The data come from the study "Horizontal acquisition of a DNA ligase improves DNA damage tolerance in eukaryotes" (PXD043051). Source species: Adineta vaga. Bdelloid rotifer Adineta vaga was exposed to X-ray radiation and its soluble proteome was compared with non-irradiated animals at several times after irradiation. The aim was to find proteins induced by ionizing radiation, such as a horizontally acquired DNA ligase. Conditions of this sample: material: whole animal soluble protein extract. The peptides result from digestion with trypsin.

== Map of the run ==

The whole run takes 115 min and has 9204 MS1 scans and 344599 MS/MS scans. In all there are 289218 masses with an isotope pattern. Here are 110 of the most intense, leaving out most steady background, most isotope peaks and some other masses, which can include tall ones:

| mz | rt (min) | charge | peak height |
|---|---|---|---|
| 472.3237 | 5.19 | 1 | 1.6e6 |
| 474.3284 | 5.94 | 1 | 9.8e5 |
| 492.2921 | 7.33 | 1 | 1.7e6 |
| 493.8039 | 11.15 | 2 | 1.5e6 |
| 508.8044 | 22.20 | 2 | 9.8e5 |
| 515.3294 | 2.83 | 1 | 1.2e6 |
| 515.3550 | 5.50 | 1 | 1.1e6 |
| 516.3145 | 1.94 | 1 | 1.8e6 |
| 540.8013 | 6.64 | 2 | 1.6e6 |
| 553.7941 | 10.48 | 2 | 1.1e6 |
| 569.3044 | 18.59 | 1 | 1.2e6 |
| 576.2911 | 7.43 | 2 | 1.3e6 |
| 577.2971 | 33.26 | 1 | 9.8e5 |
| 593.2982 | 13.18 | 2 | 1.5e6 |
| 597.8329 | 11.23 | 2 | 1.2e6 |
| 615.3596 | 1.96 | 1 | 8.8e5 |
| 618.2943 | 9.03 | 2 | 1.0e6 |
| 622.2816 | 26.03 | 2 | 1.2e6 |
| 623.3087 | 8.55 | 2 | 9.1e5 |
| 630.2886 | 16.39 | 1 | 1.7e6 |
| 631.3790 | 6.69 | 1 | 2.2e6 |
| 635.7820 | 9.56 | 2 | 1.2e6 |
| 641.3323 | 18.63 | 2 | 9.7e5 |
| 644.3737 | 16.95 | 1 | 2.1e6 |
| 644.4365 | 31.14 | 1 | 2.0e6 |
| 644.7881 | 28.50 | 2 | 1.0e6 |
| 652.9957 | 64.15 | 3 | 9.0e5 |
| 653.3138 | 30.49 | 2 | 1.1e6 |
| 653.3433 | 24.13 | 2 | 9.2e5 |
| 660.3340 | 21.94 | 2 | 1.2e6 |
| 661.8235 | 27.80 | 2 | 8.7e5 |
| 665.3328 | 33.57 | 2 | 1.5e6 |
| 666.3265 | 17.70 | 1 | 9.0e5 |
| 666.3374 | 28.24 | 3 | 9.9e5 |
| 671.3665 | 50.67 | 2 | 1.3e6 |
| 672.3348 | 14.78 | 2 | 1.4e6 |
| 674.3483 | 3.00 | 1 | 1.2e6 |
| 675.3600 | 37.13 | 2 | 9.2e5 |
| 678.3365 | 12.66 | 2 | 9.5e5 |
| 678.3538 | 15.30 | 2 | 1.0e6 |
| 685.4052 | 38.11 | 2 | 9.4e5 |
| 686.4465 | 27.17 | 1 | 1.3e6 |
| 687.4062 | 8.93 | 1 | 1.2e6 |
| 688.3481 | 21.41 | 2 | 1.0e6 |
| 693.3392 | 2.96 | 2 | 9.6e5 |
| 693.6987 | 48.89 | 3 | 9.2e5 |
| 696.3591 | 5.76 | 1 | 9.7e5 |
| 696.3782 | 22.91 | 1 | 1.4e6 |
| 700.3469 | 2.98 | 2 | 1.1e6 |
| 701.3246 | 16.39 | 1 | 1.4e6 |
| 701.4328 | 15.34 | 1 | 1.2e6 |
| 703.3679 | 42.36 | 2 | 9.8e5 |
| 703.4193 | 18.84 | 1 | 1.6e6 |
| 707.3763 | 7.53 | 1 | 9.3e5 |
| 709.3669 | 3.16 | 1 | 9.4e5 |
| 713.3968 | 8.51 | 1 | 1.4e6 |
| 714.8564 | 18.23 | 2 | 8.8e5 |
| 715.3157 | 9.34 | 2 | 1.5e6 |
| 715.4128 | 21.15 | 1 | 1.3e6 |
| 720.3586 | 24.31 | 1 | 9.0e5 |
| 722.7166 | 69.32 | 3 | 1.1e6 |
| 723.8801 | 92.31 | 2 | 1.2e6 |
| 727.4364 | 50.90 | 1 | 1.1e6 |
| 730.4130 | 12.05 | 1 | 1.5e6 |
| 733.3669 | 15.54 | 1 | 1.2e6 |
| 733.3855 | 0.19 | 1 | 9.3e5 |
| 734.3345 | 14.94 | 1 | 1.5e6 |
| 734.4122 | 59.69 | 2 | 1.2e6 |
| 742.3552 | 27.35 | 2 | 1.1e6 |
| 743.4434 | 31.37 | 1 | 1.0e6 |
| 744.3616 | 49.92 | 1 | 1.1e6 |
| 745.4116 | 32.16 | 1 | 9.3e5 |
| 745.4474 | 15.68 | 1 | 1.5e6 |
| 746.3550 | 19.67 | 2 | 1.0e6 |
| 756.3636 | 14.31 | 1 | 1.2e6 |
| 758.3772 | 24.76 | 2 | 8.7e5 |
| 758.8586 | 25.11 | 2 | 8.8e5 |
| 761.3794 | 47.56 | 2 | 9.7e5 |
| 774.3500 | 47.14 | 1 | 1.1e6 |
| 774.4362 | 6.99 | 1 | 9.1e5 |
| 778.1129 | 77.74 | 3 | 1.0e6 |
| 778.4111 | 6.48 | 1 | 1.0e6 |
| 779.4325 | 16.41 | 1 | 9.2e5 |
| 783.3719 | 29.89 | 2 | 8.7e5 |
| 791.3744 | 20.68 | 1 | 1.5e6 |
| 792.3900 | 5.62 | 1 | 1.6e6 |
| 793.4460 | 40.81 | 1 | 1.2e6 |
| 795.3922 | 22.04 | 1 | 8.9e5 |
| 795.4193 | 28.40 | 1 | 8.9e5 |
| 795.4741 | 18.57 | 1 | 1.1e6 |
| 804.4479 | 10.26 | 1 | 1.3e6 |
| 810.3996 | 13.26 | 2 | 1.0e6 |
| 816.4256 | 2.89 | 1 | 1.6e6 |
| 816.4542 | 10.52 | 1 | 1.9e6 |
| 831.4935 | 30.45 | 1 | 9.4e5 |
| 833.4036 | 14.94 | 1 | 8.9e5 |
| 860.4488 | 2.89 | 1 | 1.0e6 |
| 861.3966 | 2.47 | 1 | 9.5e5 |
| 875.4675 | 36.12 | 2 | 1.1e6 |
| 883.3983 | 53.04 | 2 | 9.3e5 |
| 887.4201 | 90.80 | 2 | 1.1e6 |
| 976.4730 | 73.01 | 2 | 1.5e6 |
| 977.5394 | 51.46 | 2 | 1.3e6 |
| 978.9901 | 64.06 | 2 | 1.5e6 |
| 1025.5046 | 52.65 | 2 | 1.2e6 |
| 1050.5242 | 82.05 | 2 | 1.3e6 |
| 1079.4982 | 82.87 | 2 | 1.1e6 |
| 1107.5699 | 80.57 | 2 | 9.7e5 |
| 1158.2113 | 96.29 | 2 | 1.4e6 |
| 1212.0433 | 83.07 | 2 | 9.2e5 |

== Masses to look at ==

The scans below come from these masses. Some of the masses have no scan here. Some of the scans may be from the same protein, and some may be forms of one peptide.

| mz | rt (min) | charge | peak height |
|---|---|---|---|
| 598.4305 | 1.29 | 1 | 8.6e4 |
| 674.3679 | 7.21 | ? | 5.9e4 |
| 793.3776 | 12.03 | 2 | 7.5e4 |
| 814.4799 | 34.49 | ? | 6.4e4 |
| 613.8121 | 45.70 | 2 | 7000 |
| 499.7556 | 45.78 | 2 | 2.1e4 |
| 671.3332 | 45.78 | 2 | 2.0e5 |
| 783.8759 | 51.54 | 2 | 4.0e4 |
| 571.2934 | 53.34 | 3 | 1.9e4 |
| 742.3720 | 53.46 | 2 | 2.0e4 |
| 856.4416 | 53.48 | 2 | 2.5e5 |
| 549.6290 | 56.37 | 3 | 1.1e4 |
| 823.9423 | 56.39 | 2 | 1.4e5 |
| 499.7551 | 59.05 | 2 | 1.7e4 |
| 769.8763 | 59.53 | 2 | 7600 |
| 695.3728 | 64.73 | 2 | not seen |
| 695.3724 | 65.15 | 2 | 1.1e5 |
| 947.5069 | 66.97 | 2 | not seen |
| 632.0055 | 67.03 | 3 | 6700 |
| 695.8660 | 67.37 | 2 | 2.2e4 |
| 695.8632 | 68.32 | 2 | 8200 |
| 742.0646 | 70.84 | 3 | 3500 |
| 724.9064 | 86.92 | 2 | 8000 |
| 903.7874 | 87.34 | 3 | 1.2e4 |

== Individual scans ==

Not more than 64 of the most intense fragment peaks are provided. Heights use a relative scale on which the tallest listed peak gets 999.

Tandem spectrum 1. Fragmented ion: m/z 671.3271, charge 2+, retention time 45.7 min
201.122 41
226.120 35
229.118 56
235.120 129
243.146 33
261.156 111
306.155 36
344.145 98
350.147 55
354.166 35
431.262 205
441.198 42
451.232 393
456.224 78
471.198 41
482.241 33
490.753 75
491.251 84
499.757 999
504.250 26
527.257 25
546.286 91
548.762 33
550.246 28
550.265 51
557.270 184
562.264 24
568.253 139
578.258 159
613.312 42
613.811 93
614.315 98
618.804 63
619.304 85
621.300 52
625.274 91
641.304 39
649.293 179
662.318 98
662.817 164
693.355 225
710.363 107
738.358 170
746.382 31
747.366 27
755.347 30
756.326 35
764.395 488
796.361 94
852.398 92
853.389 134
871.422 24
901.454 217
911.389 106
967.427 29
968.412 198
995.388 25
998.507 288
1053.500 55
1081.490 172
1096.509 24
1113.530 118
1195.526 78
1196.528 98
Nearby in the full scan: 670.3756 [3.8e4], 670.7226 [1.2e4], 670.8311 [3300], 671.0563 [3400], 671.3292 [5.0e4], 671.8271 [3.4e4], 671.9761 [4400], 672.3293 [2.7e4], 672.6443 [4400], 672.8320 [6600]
First choice: DIDPHAFDGLNK, almost certain, 99%
Ions assigned: y9^2+ at 499.757; y7 at 764.395; y8^2+ at 451.232; y9 at 998.507; y6 at 693.355; y8 at 901.454; y4 at 431.262; b9 at 968.412; y10^2+ at 557.270; b6 at 649.293; b10 at 1081.490; prec-17^2+ at 662.817; b5 at 578.258; int. PHAFD at 568.253; int. PH at 235.120; y10 at 1113.530; y2 at 261.156; b8 at 911.389; b3 at 344.145; prec-18^2+ at 662.318; y11^2+ isotope at 614.315; b7 at 796.361; y11^2+ at 613.811; int. PHAFDG at 625.274; y5 at 546.286; y9-18^2+ isotope at 491.251; y9-18^2+ at 490.753; b2 at 229.118; a10 at 1053.500; int. DPH at 350.147; a6 at 621.300; a5 at 550.265; b4 at 441.198; a2 at 201.122; int. HAFD at 471.198; int. PHA at 306.155; y10-17^2+ at 548.762; y2-18 at 243.146; y7-18 at 746.382; y7-17 at 747.366; y10-17 at 1096.509

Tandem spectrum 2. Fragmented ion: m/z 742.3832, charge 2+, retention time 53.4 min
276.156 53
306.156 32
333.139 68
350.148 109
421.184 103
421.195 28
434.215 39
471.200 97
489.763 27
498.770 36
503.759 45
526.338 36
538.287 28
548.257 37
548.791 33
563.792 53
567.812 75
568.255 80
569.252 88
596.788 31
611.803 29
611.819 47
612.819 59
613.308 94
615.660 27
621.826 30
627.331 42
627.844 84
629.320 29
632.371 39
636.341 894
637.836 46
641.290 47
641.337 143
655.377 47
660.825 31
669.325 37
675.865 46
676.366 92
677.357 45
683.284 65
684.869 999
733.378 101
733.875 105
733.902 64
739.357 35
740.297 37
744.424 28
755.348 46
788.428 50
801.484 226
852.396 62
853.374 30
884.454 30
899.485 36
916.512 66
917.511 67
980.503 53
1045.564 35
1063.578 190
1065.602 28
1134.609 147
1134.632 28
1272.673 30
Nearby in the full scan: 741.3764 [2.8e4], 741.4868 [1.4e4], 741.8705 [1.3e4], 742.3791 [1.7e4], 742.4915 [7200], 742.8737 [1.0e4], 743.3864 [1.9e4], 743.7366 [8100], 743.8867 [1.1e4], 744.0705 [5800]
First choice: DPHAFDGLNKLEK, almost certain, 99%
Ions assigned: y12^2+ at 684.869; y11^2+ at 636.341; y7 at 801.484; y9 at 1063.578; y10 at 1134.609; b3 at 350.148; prec-17^2+ at 733.875; b4 at 421.184; prec-18^2+ at 733.378; int. HAFD at 471.200; y12-17^2+ at 676.366; b5 at 568.255; y10^2+ at 567.812; b6-18^2+ at 333.139; y8 isotope at 917.511; y8 at 916.512; b6 at 683.284; y2 at 276.156; y12-18^2+ at 675.865; y11-18^2+ at 627.331; b10^2+ at 548.257; b7 at 740.297; b12^2+ at 669.325; y8-17 at 899.485; y9-18 at 1045.564; int. PHA at 306.156; b12-17^2+ at 660.825; b8 at 853.374

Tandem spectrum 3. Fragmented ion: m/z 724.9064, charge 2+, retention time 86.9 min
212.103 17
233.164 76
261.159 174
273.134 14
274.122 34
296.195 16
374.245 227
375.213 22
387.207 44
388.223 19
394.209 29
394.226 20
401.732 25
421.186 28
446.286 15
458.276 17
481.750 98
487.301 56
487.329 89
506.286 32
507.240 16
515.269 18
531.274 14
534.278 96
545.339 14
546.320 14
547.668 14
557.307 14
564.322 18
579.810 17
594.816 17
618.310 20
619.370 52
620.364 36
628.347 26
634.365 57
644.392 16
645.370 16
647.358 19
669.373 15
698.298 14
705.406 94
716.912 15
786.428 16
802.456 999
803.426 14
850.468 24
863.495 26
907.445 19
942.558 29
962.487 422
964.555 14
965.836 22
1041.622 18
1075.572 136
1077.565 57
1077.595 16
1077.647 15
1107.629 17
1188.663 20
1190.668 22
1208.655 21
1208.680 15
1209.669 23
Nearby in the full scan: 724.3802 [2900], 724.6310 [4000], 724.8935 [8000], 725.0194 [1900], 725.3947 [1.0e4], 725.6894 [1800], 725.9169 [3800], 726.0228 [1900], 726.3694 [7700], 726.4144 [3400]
First choice: LFLLC[+57.0215]PAFGLAAR, highly likely, 95%
Ions assigned: y8 at 802.456; y9 at 962.487; b3 at 374.245; b2 at 261.159; y10 at 1075.572; y9^2+ at 481.750; int. FLLC[+57.0215] at 534.278; y7 at 705.406; b4 at 487.329; a2 at 233.164; y6 at 634.365; y5 at 487.301; int. LLC[+57.0215] at 387.207; int. LC[+57.0215] at 274.122; y8^2+ at 401.732; y11 at 1188.663; b5 at 647.358; int. PAFGLA at 557.307

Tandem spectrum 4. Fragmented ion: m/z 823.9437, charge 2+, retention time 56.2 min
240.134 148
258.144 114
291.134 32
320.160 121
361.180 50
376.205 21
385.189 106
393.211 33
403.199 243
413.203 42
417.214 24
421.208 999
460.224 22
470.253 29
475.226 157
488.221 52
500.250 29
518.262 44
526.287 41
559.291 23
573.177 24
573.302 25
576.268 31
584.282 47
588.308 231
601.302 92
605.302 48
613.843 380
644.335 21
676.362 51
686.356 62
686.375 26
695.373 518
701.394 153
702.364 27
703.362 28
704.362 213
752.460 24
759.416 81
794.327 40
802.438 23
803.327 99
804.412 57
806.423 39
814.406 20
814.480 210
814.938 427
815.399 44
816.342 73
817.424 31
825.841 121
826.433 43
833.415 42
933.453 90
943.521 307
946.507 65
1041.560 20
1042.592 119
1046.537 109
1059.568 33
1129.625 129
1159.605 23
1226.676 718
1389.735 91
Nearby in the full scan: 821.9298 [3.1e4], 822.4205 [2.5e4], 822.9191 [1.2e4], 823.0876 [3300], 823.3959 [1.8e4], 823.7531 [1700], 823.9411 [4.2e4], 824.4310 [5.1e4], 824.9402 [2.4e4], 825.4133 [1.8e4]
First choice: Q[+0.9840]KYPSVELLINGER, almost certain, 99%
Ions assigned: b3 at 421.208; y11 at 1226.676; y12^2+ at 695.373; prec-18^2+ at 814.938; y11^2+ at 613.843; y8 at 943.521; b3-18 at 403.199; y5 at 588.308; b6 at 704.362; y7 at 814.480; y4 at 475.226; y6 at 701.394; b2-18 at 240.134; y10 at 1129.625; y9 at 1042.592; b2 at 258.144; y12 at 1389.735; y13^2+ at 759.416; b6-18 at 686.356; y3 at 361.180; b5 at 605.302; b4 at 518.262; b7-18 at 815.399; b7 at 833.415; int. PSVE at 413.203; int. PSVEL at 526.287; a3 at 393.211; b9 at 1059.568; b4-18 at 500.250; y12-18^2+ at 686.375; b9-18 at 1041.560

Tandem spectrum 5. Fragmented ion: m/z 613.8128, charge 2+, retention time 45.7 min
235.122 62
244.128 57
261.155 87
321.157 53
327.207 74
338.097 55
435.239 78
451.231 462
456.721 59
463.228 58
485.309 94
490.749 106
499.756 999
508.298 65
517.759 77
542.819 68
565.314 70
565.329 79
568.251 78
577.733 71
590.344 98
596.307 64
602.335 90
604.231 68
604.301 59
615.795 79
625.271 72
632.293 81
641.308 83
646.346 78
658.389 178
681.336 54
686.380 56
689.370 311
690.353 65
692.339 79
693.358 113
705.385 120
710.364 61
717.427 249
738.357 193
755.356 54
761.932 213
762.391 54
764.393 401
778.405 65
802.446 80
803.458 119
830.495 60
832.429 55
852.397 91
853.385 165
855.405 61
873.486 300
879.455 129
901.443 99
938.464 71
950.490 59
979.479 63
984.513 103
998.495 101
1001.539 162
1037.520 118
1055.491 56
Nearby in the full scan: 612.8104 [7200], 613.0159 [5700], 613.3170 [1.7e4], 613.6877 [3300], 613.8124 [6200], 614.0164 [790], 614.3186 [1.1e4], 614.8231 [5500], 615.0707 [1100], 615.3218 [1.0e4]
Compared with scan 1, the neutral mass is about 115.03 Da lighter. Shared peaks include that scan's y2, y6, y7, y8, y8^2+, y9 and y9^2+. Moved by the same mass: scan 1's b5 to 463.228 (b4 here), b7 to 681.336 (b6 here), b9 to 853.385 (b8 here).
First choice: IDPHAFDGLNK, almost certain, 99%
Ions assigned: y9^2+ at 499.756; y8^2+ at 451.231; y7 at 764.393; b8 at 853.385; y6 at 693.358; y9-18^2+ at 490.749; y9 at 998.495; y8 at 901.443; y2 at 261.155; int. PHAFD at 568.251; int. PHAFDG at 625.271; b4 at 463.228; y2-17 at 244.128; b6 at 681.336

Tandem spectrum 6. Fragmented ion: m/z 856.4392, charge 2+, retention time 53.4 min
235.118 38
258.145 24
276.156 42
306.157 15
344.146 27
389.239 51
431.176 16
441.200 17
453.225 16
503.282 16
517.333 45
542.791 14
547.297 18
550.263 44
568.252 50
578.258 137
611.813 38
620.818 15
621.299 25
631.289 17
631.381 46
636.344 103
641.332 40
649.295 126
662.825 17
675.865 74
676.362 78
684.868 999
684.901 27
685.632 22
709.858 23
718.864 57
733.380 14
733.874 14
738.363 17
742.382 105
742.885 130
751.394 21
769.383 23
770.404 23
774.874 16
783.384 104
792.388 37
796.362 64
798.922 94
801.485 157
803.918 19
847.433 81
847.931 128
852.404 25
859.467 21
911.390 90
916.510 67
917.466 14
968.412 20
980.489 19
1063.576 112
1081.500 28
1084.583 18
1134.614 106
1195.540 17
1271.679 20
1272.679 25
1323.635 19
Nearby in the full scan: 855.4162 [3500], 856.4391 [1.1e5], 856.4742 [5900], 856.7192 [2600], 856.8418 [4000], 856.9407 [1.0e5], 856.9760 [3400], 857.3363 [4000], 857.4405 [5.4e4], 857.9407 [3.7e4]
Compared with scan 2, the neutral mass is about 228.11 Da heavier. The peaks in common include that scan's y2, y7, y8, y9, y10, y11^2+ and y12^2+. Moved by the same mass: scan 2's b3 to 578.258 (b5 here), b4 to 649.295 (b6 here), b5 to 796.362 (b7 here), b6 to 911.390 (b8 here), b7 to 968.412 (b9 here).
First choice: DIDPHAFDGLNKLEK, almost certain, 99%
Ions assigned: y12^2+ at 684.868; y7 at 801.485; b5 at 578.258; y13^2+ isotope at 742.885; prec-17^2+ at 847.931; b6 at 649.295; y9 at 1063.576; y10 at 1134.614; y13^2+ at 742.382; b14^2+ at 783.384; y11^2+ at 636.344; y14^2+ at 798.922; b8 at 911.390; prec-18^2+ at 847.433; y12-17^2+ at 676.362; y12-18^2+ at 675.865; y8 at 916.510; b7 at 796.362; b13^2+ at 718.864; y3 at 389.239; int. PHAFD at 568.252; y5 at 631.381; y4 at 517.333; a5 at 550.263; y2 at 276.156; int. PH at 235.118; b10 at 1081.500; b3 at 344.146; y11 isotope at 1272.679; a6 at 621.299; y2-18 at 258.145; b13-18^2+ at 709.858; y11 at 1271.679; b9 at 968.412; b12 at 1323.635; b11 at 1195.540; b6-18 at 631.289; b4 at 441.200; int. PHAF at 453.225; b14-17^2+ at 774.874; int. PHA at 306.157; y13-17^2+ at 733.874; y13-18^2+ at 733.380

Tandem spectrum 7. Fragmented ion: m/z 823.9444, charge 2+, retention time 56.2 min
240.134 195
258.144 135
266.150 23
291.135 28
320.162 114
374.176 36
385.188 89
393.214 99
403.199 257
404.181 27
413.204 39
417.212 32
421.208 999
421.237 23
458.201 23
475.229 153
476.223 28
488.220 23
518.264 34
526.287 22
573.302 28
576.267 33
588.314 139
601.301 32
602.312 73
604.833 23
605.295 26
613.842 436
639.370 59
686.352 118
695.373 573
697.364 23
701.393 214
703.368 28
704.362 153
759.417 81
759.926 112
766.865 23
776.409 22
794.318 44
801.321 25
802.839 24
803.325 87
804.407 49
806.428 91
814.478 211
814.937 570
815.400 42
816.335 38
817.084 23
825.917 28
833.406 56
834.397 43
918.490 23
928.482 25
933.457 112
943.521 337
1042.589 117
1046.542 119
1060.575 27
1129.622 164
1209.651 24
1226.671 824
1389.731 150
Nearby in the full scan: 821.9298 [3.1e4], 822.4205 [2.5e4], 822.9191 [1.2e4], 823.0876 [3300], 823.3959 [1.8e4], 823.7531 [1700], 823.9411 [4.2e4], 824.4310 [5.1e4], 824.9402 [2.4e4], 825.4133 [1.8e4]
Same precursor as scan 4 and at about the same time. Shared peaks include scan 4's y8, y9, y10, y11, y11^2+, y12, y12^2+ and y13^2+.
First choice: Q[+0.9840]KYPSVELLINGER, almost certain, 99%
Ions assigned: b3 at 421.208; y11 at 1226.671; y12^2+ at 695.373; prec-18^2+ at 814.937; y11^2+ at 613.842; y8 at 943.521; b3-18 at 403.199; y6 at 701.393; y7 at 814.478; b2-18 at 240.134; y10 at 1129.622; y4 at 475.229; b6 at 704.362; y12 at 1389.731; y5 at 588.314; b2 at 258.144; b6-18 at 686.352; y9 at 1042.589; a3 at 393.214; y13^2+ at 759.417; int. PSVELL at 639.370; b7 at 833.406; b7-18 at 815.400; int. PSVE at 413.204; b4 at 518.264; b7^2+ at 417.212; b3-17 at 404.181; b5 at 605.295; b8-18 at 928.482; y11-17 at 1209.651; y11-18^2+ at 604.833; y4-17 at 458.201; int. PSVEL at 526.287

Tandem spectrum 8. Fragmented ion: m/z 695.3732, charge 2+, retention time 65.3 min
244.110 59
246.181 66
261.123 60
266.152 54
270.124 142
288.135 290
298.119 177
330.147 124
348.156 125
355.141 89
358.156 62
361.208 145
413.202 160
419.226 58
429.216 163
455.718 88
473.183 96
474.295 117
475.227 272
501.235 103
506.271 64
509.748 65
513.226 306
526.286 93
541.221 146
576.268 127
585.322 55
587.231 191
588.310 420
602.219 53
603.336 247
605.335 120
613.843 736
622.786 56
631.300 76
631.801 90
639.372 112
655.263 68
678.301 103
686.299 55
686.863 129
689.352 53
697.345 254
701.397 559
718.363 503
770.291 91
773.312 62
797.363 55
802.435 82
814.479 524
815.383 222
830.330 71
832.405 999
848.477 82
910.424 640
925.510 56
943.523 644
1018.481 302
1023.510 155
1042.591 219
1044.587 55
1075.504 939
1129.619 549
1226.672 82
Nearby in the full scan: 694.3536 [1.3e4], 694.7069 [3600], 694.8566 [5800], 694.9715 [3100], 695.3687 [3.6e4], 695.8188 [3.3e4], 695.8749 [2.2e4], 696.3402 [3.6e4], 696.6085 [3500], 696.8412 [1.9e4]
First choice: YPSVELLINGER, about even, 50% or YPSVELIINGER, about even, 50%
The I/L forms fit the peaks equally well.
Ions assigned for the leading candidate: y11^2+ at 613.843; y8 at 943.523; y6 at 701.397; y10 at 1129.619; y7 at 814.479; y5 at 588.310; y4 at 475.227; y9 at 1042.591; b4-18 at 429.216; int. PSVE at 413.202; prec-17^2+ at 686.863; b5 at 576.268; b3 at 348.156; b3-18 at 330.147; y11-17^2+ at 605.335; int. PSVELL at 639.372; int. PSVEL at 526.286; y11 at 1226.672; b7 at 802.435; b2 at 261.123; y8-18 at 925.510; b6 at 689.352

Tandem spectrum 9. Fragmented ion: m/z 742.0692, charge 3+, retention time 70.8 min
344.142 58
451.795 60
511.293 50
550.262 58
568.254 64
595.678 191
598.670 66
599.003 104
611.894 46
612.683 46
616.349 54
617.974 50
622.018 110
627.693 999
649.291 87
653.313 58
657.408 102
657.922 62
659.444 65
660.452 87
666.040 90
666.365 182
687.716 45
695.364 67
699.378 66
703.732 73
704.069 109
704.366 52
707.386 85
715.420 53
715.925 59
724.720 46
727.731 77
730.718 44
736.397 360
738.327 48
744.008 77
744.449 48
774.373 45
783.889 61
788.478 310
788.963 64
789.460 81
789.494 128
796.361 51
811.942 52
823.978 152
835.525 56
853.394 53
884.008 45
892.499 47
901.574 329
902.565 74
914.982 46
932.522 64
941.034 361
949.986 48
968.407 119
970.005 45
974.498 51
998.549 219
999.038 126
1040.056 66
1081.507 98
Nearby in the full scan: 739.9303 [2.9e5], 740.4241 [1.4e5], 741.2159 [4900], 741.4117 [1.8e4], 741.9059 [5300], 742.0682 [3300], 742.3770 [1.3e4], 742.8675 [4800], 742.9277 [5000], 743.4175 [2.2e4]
Compared with scan 6, this peptide measures about 512.32 Da heavier. Recurring here: scan 6's b3, b6, b7, b9 and b10. Moved by the same mass, divided by the ion's charge: scan 6's y2 to 788.478 (y6 here), y3 to 901.574 (y7 here), y11^2+ to 892.499 (y15^2+ here), y12^2+ to 941.034 (y16^2+ here), y13^2+ to 998.549 (y17^2+ here).
First choice: DIDPHAFDGLNKLEK[+57.0215]LTIK, more likely than not, 65% or DIDPHAFDGLNKLEKLTIK[+57.0215], less likely, 5%
The doubt is over which residue is modified.
Ions assigned for the leading candidate: y16^3+ at 627.693; y16^2+ at 941.034; prec-17^3+ at 736.397; y7 at 901.574; y6 at 788.478; y17^2+ at 998.549; y14^2+ at 823.978; b9 at 968.407; y18^3+ isotope at 704.069; y11^2+ at 657.408; b10 at 1081.507; b6 at 649.291; y18^3+ at 703.732; y5 at 659.444; y16-17^2+ at 932.522; int. PHAFD at 568.254; b12-18^2+ at 653.313; b3 at 344.142; b7 at 796.361; b17-17^2+ at 974.498; y15^2+ at 892.499; b14-18^2+ at 774.373; y15-17^2+ at 884.008

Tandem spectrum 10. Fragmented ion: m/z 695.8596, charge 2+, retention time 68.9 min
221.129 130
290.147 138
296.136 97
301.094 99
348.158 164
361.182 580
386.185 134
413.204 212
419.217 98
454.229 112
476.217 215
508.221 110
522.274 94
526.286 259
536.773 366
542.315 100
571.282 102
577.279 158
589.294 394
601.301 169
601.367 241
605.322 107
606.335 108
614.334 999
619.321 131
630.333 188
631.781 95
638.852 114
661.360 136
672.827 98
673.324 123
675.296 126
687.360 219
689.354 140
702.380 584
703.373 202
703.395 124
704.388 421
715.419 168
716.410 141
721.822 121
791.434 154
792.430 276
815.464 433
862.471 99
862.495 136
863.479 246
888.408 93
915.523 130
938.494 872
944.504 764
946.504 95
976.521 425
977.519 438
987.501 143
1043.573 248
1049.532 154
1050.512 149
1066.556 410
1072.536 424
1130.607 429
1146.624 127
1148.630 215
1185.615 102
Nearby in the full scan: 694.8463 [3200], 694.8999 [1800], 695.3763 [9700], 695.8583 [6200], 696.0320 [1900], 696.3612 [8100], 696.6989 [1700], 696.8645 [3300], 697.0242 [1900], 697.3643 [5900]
First choice: YPSVELLIN[+0.9840]GER, more likely than not, 70% or YPSVELIIN[+0.9840]GER, less likely, 30%
The I/L forms fit the peaks equally well.
Ions assigned for the leading candidate: y11^2+ at 614.334; y8 at 944.504; y6 at 702.380; y3 at 361.182; y7 at 815.464; y10 at 1130.607; y5 at 589.294; int. PSVEL at 526.286; y9 at 1043.573; prec-17^2+ at 687.360; y4 at 476.217; int. PSVE at 413.204; b3 at 348.158; b6 at 689.354; a6 at 661.360; b8 at 915.523; y11-18^2+ at 605.322; y5-18 at 571.282

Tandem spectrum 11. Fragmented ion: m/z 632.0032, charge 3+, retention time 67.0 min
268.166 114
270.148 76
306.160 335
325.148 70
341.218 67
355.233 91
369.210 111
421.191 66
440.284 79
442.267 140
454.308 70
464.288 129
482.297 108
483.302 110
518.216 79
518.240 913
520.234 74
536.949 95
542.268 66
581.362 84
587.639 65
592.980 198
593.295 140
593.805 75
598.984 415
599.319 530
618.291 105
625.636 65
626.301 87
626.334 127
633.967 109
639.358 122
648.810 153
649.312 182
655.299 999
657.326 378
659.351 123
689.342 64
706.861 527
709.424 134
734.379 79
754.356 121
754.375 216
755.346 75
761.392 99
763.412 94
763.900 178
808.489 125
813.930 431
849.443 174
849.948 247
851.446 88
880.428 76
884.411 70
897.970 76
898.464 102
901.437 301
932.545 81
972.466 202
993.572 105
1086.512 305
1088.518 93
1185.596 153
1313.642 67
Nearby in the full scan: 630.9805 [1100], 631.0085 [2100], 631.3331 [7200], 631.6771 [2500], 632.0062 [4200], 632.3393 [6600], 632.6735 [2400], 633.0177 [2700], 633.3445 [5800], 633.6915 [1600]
First choice: VPATLVQVNAFVHPDMR, almost certain, 99%
Ions assigned: y5 at 655.299; y4 at 518.240; y16^3+ isotope at 599.319; y12^2+ at 706.861; y14^2+ at 813.930; y16^3+ at 598.984; y11^2+ at 657.326; y2 at 306.160; y9 at 1086.512; y7 at 901.437; y15^2+ isotope at 849.948; y6 at 754.375; y8 at 972.466; y11-17^2+ isotope at 649.312; y15^2+ at 849.443; y10 at 1185.596; y11-17^2+ at 648.810; int. TLVQ at 442.267; y10^2+ at 593.295; b7 at 709.424; b5-18 at 464.288; prec-17^3+ at 626.334; b8 at 808.489; b3 at 268.166; b4 at 369.210; b5 at 482.297; b10 at 993.572; y16^2+ isotope at 898.464; y13^2+ at 763.412; b16-18^2+ at 851.446; b6 at 581.362; int. LVQV at 440.284; y16^2+ at 897.970; y7-17 at 884.411; a4 at 341.218; y11 at 1313.642; y3 at 421.191

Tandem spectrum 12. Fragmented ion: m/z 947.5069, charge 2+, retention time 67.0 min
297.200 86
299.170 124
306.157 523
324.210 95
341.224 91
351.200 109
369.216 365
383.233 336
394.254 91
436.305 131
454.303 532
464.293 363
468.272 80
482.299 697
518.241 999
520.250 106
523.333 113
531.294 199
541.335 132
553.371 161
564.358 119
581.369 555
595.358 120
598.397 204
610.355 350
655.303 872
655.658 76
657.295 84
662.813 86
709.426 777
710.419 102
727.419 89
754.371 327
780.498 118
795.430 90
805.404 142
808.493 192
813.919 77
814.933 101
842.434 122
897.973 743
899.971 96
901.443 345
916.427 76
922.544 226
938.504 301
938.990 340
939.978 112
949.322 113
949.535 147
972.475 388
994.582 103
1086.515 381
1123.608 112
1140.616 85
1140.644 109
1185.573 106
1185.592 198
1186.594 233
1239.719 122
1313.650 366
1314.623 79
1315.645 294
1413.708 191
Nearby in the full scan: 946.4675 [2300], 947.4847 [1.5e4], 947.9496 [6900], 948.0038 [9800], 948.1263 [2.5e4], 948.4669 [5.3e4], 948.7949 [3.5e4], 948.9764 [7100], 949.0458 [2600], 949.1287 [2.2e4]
The same neutral mass as scan 11, at another charge and at about the same time. Shared peaks include that scan's y6, y7, y8, y9, y10, y11, y14^2+ and y16^2+.
First choice: VPATLVQVNAFVHPDMR, almost certain, 99%
Ions assigned: y4 at 518.241; y5 at 655.303; b7 at 709.426; y16^2+ at 897.973; b5 at 482.299; b6 at 581.369; a5 at 454.303; y2 at 306.157; y8 at 972.475; y9 at 1086.515; y11 at 1313.650; b4 at 369.216; b5-18 at 464.293; int. PATLVQ at 610.355; y7 at 901.443; prec-17^2+ at 938.990; int. PATL at 383.233; y6 at 754.371; prec-18^2+ at 938.504; y10 isotope at 1186.594; b9 at 922.544; y10 at 1185.592; b8 at 808.493; a6 at 553.371; y14-17^2+ at 805.404; b12 at 1239.719; a8 at 780.498; b11-17 at 1123.608; b4-18 at 351.200; b11 at 1140.644; y14^2+ at 813.919

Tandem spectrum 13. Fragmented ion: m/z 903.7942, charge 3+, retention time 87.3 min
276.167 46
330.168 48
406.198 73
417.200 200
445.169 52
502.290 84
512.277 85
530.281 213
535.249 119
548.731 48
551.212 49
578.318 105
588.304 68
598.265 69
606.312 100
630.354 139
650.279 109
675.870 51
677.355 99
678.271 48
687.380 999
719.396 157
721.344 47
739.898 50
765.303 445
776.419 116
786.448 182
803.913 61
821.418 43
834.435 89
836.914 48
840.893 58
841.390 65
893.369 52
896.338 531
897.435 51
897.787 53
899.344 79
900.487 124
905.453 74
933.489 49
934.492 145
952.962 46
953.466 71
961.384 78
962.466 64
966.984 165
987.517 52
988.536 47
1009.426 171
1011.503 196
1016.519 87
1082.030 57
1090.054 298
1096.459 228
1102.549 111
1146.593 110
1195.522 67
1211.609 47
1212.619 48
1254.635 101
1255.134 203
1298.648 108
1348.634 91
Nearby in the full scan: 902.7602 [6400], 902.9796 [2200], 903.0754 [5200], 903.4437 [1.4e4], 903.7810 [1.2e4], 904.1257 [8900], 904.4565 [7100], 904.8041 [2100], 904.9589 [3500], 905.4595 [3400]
First choice: LSSEIFVFLHGFTKDSDVGGGGQIAK, highly likely, 90%
Ions assigned: y8 at 687.380; b5 at 530.281; y24^2+ at 1255.134; b4 at 417.200; y9 at 786.448; y7 at 630.354; b7 at 776.419; y25^2+ at 1298.648; b10-18^2+ at 578.318; b6 at 677.355; b5-18 at 512.277; a5 at 502.290; b17-18^2+ at 953.466; b17^2+ at 962.466; y21-17^2+ at 1082.030; prec-18^3+ at 897.787; b13^2+ at 739.898; int. SEI at 330.168; b11-18 at 1212.619; y23^2+ at 1211.609

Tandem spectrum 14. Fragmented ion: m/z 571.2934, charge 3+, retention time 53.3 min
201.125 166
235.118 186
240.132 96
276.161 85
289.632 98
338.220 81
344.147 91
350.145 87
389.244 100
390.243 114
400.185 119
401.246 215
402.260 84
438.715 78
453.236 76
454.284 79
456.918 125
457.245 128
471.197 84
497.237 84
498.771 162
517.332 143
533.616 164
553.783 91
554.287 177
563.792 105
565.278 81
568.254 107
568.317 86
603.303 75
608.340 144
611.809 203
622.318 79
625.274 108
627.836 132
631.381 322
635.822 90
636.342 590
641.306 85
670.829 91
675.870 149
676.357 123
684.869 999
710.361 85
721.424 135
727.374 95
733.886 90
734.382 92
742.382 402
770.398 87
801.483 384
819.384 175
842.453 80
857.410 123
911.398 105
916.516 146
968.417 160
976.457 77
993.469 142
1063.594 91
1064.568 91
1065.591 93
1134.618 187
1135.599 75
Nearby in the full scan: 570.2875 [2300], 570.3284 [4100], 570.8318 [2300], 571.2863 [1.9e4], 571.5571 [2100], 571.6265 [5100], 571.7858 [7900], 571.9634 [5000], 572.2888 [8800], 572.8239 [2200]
The same neutral mass as scan 6, in a different charge state and at about the same time. Recurring here: that scan's y5, y7, y8, y9, y10, y11^2+, y12^2+ and y13^2+.
First choice: DIDPHAFDGLNKLEK, almost certain, 99%
Ions assigned: y12^2+ at 684.869; y11^2+ at 636.342; y13^2+ at 742.382; y7 at 801.483; y5 at 631.381; y7^2+ at 401.246; y10 at 1134.618; int. PH at 235.118; a2 at 201.125; b9 at 968.417; y12-18^2+ at 675.870; y8 at 916.516; y4 at 517.332; y11-17^2+ at 627.836; y12^3+ at 456.918; y12-17^2+ at 676.357; int. DGLN at 400.185; int. PHAFDG at 625.274; int. PHAFD at 568.254; b8 at 911.398; y3 at 389.244; b5^2+ at 289.632; b3 at 344.147; y9 at 1063.594; int. DPH at 350.145; b13-17^2+ at 710.361; int. HAFD at 471.197
Probable second peptide in the scan: TWRPWEHIYALNK (3+), giving y5 at 608.340; y6 at 721.424; b5 at 727.374; b7 at 993.469

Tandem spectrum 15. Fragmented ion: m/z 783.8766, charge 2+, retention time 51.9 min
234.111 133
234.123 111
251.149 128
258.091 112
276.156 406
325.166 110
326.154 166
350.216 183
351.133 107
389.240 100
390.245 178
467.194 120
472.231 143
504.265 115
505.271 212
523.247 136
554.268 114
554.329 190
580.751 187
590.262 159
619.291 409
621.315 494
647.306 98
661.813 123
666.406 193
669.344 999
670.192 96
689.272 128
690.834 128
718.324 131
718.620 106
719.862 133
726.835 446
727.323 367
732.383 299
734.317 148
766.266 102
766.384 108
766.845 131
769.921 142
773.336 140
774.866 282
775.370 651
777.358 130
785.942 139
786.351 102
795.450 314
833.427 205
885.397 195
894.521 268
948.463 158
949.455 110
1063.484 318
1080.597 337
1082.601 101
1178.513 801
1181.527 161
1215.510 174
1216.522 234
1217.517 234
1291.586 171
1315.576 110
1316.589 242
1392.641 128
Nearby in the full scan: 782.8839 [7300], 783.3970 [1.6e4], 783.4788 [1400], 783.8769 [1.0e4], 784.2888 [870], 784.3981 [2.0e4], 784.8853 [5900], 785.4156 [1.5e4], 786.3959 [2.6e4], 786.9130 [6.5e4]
First choice: WREFLSDDELEK, highly likely, 90% or WREFLSDEDLEK, less likely, 5%
The order of two neighbouring residues is in doubt.
Ions assigned for the leading candidate: b9 at 1178.513; prec-17^2+ at 775.370; y2 at 276.156; b5 at 732.383; prec-18^2+ at 774.866; b9-18^2+ at 580.751; b10 at 1291.586; b3 at 472.231; y11^2+ at 690.834; y3 at 389.240

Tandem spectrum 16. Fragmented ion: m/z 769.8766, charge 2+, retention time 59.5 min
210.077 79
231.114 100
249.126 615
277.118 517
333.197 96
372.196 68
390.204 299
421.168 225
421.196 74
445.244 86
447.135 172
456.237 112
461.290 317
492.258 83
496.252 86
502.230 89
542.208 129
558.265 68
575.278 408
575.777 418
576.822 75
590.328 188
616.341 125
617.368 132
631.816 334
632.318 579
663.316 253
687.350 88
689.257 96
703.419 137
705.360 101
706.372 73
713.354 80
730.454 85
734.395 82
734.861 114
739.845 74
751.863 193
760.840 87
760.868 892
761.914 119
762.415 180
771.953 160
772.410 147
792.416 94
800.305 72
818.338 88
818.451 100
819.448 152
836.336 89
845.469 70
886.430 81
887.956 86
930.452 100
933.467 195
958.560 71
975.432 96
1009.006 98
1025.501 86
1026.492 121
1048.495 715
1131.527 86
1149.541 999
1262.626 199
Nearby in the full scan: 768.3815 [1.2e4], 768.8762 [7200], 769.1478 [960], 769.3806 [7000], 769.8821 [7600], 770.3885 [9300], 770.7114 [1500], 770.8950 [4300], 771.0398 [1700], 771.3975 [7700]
First choice: EFLSDDELEKWK, almost certain, 99%
Ions assigned: y9 at 1149.541; prec-18^2+ at 760.868; a2 at 249.126; b2 at 277.118; y9^2+ isotope at 575.777; y9^2+ at 575.278; y10^2+ at 631.816; y3 at 461.290; b3 at 390.204; y10 at 1262.626; y4 at 590.328; int. SDDE at 447.135; y5 at 703.419; y11^2+ at 705.360; y7-17 at 930.452; y2 at 333.197; b7 at 836.336; y9-18 at 1131.527; b3-18 at 372.196

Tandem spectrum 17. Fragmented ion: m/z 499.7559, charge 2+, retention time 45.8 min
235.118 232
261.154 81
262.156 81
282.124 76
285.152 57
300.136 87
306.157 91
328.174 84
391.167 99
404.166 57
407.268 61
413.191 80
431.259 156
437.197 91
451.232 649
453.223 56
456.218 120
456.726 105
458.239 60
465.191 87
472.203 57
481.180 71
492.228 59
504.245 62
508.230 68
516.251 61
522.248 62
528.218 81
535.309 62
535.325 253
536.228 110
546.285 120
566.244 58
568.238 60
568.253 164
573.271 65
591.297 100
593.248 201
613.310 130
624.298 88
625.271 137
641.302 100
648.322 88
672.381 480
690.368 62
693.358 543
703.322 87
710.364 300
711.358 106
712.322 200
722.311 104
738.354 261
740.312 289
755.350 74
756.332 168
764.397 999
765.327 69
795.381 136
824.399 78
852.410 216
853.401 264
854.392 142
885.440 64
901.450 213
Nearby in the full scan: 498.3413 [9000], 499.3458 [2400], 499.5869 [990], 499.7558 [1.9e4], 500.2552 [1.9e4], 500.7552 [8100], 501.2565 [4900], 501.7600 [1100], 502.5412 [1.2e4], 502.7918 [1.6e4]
Against scan 5, the neutral mass is about 228.11 Da lighter. The peaks in common include that scan's y2, y6, y7, y8 and y8^2+. Shifted by that mass: that scan's b4 to 235.118 (b2 here), b6 to 453.223 (b4 here), b8 to 625.271 (b6 here).
First choice: PHAFDGLNK, almost certain, 99%
Ions assigned: y7 at 764.397; y8^2+ at 451.232; y6 at 693.358; a7 at 710.364; b7 at 738.354; b2 at 235.118; b8 at 852.410; y8 at 901.450; b5 at 568.253; y4 at 431.259; b6 at 625.271; y5 at 546.285; b3 at 306.157; y2 at 261.154; a8 at 824.399; int. GLN at 285.152; b4 at 453.223

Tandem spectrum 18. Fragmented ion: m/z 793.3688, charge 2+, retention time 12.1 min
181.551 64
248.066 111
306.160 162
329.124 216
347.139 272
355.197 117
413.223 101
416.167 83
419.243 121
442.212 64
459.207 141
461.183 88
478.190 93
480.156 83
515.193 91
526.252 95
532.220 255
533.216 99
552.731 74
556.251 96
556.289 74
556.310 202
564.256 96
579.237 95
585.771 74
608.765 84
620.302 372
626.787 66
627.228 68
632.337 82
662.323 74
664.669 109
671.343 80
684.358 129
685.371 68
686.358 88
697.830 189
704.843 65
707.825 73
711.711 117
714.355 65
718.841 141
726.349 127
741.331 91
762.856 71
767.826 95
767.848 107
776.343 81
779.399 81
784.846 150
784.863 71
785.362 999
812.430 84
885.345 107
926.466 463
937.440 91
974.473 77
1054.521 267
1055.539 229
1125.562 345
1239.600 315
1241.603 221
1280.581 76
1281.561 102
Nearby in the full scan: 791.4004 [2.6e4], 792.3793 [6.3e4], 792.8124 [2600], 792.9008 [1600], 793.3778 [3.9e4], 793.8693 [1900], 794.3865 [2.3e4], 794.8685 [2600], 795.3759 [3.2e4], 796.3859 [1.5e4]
First choice: C[+57.0215]SVNAQNQQHIMR, almost certain, 99%
Ions assigned: y7 at 926.466; y10^2+ at 620.302; y9 at 1125.562; y10 at 1239.600; b3 at 347.139; y8 at 1054.521; b5 at 532.220; b3-18 at 329.124; y4 at 556.310; y2 at 306.160; y5 at 684.358; y3 at 419.243; b2 at 248.066; b8-17 at 885.345; b5-17 at 515.193; b4 at 461.183; y6 at 812.430; b11 at 1280.581; prec-17^2+ at 784.863; y12-17^2+ at 704.843

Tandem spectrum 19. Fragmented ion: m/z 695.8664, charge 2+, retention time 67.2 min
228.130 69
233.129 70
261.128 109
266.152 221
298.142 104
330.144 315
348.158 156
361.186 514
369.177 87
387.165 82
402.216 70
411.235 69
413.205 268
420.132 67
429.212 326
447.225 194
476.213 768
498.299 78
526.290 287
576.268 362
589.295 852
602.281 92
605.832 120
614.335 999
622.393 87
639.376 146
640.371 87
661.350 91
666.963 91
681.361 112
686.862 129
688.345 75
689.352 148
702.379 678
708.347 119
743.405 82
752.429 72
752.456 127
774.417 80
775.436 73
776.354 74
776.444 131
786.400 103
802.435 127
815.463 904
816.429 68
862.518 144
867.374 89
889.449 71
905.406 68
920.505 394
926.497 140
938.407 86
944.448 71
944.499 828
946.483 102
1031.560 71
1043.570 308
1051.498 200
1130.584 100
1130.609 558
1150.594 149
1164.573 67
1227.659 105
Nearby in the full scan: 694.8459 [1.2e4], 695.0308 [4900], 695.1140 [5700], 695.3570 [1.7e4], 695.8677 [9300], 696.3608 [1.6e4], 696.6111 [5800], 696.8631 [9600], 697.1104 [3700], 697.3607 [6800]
First choice: YPSVELLIN[+0.9840]GER, more likely than not, 70% or YPSVELIIN[+0.9840]GER, less likely, 30%
The I/L forms fit the peaks equally well.
Ions assigned for the leading candidate: y11^2+ at 614.335; y7 at 815.463; y5 at 589.295; y8 at 944.499; y4 at 476.213; y6 at 702.379; y10 at 1130.609; y3 at 361.186; b5 at 576.268; b4-18 at 429.212; b3-18 at 330.144; y9 at 1043.570; int. PSVEL at 526.290; int. PSVE at 413.205; b4 at 447.225; b3 at 348.158; b6 at 689.352; int. PSVELL at 639.376; y8-18 at 926.497; prec-18^2+ at 686.862; b7 at 802.435; b2 at 261.128; y11 at 1227.659; a2 at 233.129

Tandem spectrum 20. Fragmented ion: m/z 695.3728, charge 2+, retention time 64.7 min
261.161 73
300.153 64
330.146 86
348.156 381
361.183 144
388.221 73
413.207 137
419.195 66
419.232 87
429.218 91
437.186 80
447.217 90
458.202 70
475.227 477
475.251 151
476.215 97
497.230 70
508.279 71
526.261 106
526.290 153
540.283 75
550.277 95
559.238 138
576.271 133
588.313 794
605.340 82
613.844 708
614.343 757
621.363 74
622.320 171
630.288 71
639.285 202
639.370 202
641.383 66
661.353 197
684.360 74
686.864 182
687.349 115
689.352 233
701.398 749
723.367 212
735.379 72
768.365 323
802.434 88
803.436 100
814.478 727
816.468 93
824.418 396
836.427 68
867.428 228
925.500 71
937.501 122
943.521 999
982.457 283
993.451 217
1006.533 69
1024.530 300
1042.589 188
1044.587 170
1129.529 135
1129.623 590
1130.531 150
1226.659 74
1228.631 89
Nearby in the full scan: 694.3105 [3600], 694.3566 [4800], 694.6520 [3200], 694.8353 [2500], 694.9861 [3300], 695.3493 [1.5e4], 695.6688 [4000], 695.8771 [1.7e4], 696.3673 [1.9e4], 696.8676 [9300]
First choice: YPSVELLINGER, about even, 50% or YPSVELIINGER, about even, 50%
The I/L forms fit the peaks equally well.
Ions assigned for the leading candidate: y8 at 943.521; y5 at 588.313; y11^2+ isotope at 614.343; y6 at 701.398; y7 at 814.478; y11^2+ at 613.844; y10 at 1129.623; y4 at 475.227; b3 at 348.156; b6 at 689.352; int. PSVELL at 639.370; a6 at 661.353; y9 at 1042.589; prec-17^2+ at 686.864; int. PSVEL at 526.290; y3 at 361.183; int. PSVE at 413.207; b5 at 576.271; b4-18 at 429.218; b7 at 802.434; b3-18 at 330.146; y4-17 at 458.202
Probable second peptide in the scan: YGFSLTTFSPSGK (2+), giving y4 at 388.221; y5 at 475.251; y6 at 622.320; y7 at 723.367; y8 at 824.418; y9 at 937.501; y10 at 1024.530; y12 at 1228.631

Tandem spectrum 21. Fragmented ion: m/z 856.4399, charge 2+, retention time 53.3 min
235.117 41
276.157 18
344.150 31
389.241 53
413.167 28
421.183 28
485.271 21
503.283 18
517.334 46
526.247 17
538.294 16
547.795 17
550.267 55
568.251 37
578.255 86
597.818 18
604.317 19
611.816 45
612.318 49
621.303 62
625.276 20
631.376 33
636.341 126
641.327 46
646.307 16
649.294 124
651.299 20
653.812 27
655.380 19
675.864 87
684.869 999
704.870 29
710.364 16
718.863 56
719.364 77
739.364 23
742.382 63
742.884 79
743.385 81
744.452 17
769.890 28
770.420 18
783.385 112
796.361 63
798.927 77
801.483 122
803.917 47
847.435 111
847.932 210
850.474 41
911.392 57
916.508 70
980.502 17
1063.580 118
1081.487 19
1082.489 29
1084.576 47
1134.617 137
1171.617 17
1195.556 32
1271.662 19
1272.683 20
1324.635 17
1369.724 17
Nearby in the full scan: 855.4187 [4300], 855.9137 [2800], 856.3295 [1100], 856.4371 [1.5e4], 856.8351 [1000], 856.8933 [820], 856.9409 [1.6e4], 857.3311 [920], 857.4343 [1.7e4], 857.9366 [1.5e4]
Same precursor as scan 6 and at about the same time. Shared peaks include that scan's y8, y9, y10, y11, y11^2+, y12^2+, y13^2+ and y14^2+.
First choice: DIDPHAFDGLNKLEK, almost certain, 99%
Ions assigned: y12^2+ at 684.869; prec-17^2+ at 847.932; y10 at 1134.617; y11^2+ at 636.341; b6 at 649.294; y7 at 801.483; y9 at 1063.580; b14^2+ at 783.385; prec-18^2+ at 847.435; y12-18^2+ at 675.864; b5 at 578.255; y13^2+ 2nd isotope at 743.385; y13^2+ isotope at 742.884; b13^2+ isotope at 719.364; y14^2+ at 798.927; y8 at 916.508; b7 at 796.361; y13^2+ at 742.382; a6 at 621.303; b8 at 911.392; b13^2+ at 718.863; y3 at 389.241; y4 at 517.334; int. PH at 235.117; int. PHAFD at 568.251; y5 at 631.376; b11 at 1195.556; b3 at 344.150; int. DPHA at 421.183; b12-17^2+ at 653.812; int. NKLE at 485.271; int. PHAFDG at 625.276; y11 at 1271.662; b10 at 1081.487; y2 at 276.157; y6 at 744.452

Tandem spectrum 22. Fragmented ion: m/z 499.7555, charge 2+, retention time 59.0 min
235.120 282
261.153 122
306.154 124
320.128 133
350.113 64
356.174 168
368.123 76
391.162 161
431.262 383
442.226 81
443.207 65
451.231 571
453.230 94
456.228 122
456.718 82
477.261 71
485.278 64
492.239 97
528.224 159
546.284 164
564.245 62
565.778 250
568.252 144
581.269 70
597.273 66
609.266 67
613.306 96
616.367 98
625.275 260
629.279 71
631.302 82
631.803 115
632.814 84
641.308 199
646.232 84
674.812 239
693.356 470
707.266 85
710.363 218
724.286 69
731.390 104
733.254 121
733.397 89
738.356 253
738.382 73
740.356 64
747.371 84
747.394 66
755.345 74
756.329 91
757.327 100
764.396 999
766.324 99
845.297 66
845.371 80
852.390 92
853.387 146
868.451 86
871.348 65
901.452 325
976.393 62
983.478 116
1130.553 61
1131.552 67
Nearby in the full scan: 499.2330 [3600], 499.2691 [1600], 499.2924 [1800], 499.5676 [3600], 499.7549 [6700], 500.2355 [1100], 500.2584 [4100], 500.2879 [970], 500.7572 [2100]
The same precursor as scan 17, but 13 min later. The peaks in common include that scan's b8, y2, y4, y5, y6, y7, y8 and y8^2+.
First choice: PHAFDGLNK, almost certain, 99%
Ions assigned: y7 at 764.396; y8^2+ at 451.231; y6 at 693.356; y4 at 431.262; y8 at 901.452; b2 at 235.120; b6 at 625.275; b7 at 738.356; a7 at 710.363; int. HAF at 356.174; y5 at 546.284; int. AFDG at 391.162; b5 at 568.252; b3 at 306.154; y2 at 261.153; b4 at 453.230; b8 at 852.390; y7-17 at 747.371; y8-18^2+ at 442.226

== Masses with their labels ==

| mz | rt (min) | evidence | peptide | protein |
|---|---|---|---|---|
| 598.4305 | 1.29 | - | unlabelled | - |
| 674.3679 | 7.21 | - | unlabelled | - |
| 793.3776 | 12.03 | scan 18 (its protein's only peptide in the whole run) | C[+57.0215]SVNAQNQQHIMR | Poly [ADP-ribose] polymerase (A0A813RM84) (rests on one peptide) |
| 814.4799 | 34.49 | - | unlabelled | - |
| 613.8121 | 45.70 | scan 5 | IDPHAFDGLNK | Uncharacterized protein (A0A814RV04) |
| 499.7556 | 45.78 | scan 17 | PHAFDGLNK | Uncharacterized protein (A0A814RV04) |
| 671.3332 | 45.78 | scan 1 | DIDPHAFDGLNK | Uncharacterized protein (A0A814RV04) |
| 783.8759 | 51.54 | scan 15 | WREFLSDDELEK | Uncharacterized protein (A0A814H8B1) |
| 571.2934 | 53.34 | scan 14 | DIDPHAFDGLNKLEK | Uncharacterized protein (A0A814RV04) |
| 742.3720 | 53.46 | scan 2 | DPHAFDGLNKLEK | Uncharacterized protein (A0A814RV04) |
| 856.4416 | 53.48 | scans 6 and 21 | DIDPHAFDGLNKLEK | Uncharacterized protein (A0A814RV04) |
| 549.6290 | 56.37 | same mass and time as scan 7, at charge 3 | Q[+0.9840]KYPSVELLINGER | Uncharacterized protein (A0A814RV04) |
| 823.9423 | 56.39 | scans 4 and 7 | Q[+0.9840]KYPSVELLINGER | Uncharacterized protein (A0A814RV04) |
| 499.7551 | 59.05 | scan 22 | PHAFDGLNK | Uncharacterized protein (A0A814RV04) |
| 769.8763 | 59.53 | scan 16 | EFLSDDELEKWK | Uncharacterized protein (A0A814H8B1) |
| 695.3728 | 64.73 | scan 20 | YPSVELLINGER (I or L uncertain) | Uncharacterized protein (A0A814RV04) |
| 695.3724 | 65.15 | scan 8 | YPSVELLINGER (I or L uncertain) | Uncharacterized protein (A0A814RV04) |
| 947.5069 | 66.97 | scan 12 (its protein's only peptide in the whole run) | VPATLVQVNAFVHPDMR | Uncharacterized protein (A0A815E6T3) (rests on one peptide) |
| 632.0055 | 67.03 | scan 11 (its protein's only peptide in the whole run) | VPATLVQVNAFVHPDMR | Uncharacterized protein (A0A815E6T3) (rests on one peptide) |
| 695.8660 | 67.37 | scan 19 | YPSVELLIN[+0.9840]GER (I or L uncertain) | Uncharacterized protein (A0A814RV04) |
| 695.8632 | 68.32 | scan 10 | YPSVELLIN[+0.9840]GER (I or L uncertain) | Uncharacterized protein (A0A814RV04) |
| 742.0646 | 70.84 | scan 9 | DIDPHAFDGLNKLEK[+57.0215]LTIK (uncertain) | Uncharacterized protein (A0A814RV04), if the peptide is right |
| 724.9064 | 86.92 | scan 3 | LFLLC[+57.0215]PAFGLAAR | Uncharacterized protein (A0A814H8B1) |
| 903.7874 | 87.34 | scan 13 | LSSEIFVFLHGFTKDSDVGGGGQIAK | Uncharacterized protein (A0A814H8B1) |

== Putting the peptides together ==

- Scans 1, 2, 4, 5, 6, 7, 8, 10, 14, 17, 19, 20, 21 and 22: 7 peptides of Uncharacterized protein (XAT740_LOCUS20247, A0A814RV04, Adineta ricciae). These scans cover residues 69-82 and 288-302 of its 644 residues. Scan 9 may belong here too.
- Scans 3, 13, 15 and 16: 4 peptides of Uncharacterized protein (EDS130_LOCUS15119, A0A814H8B1, Adineta ricciae). These scans cover residues 9-34 and 109-135 of its 497 residues.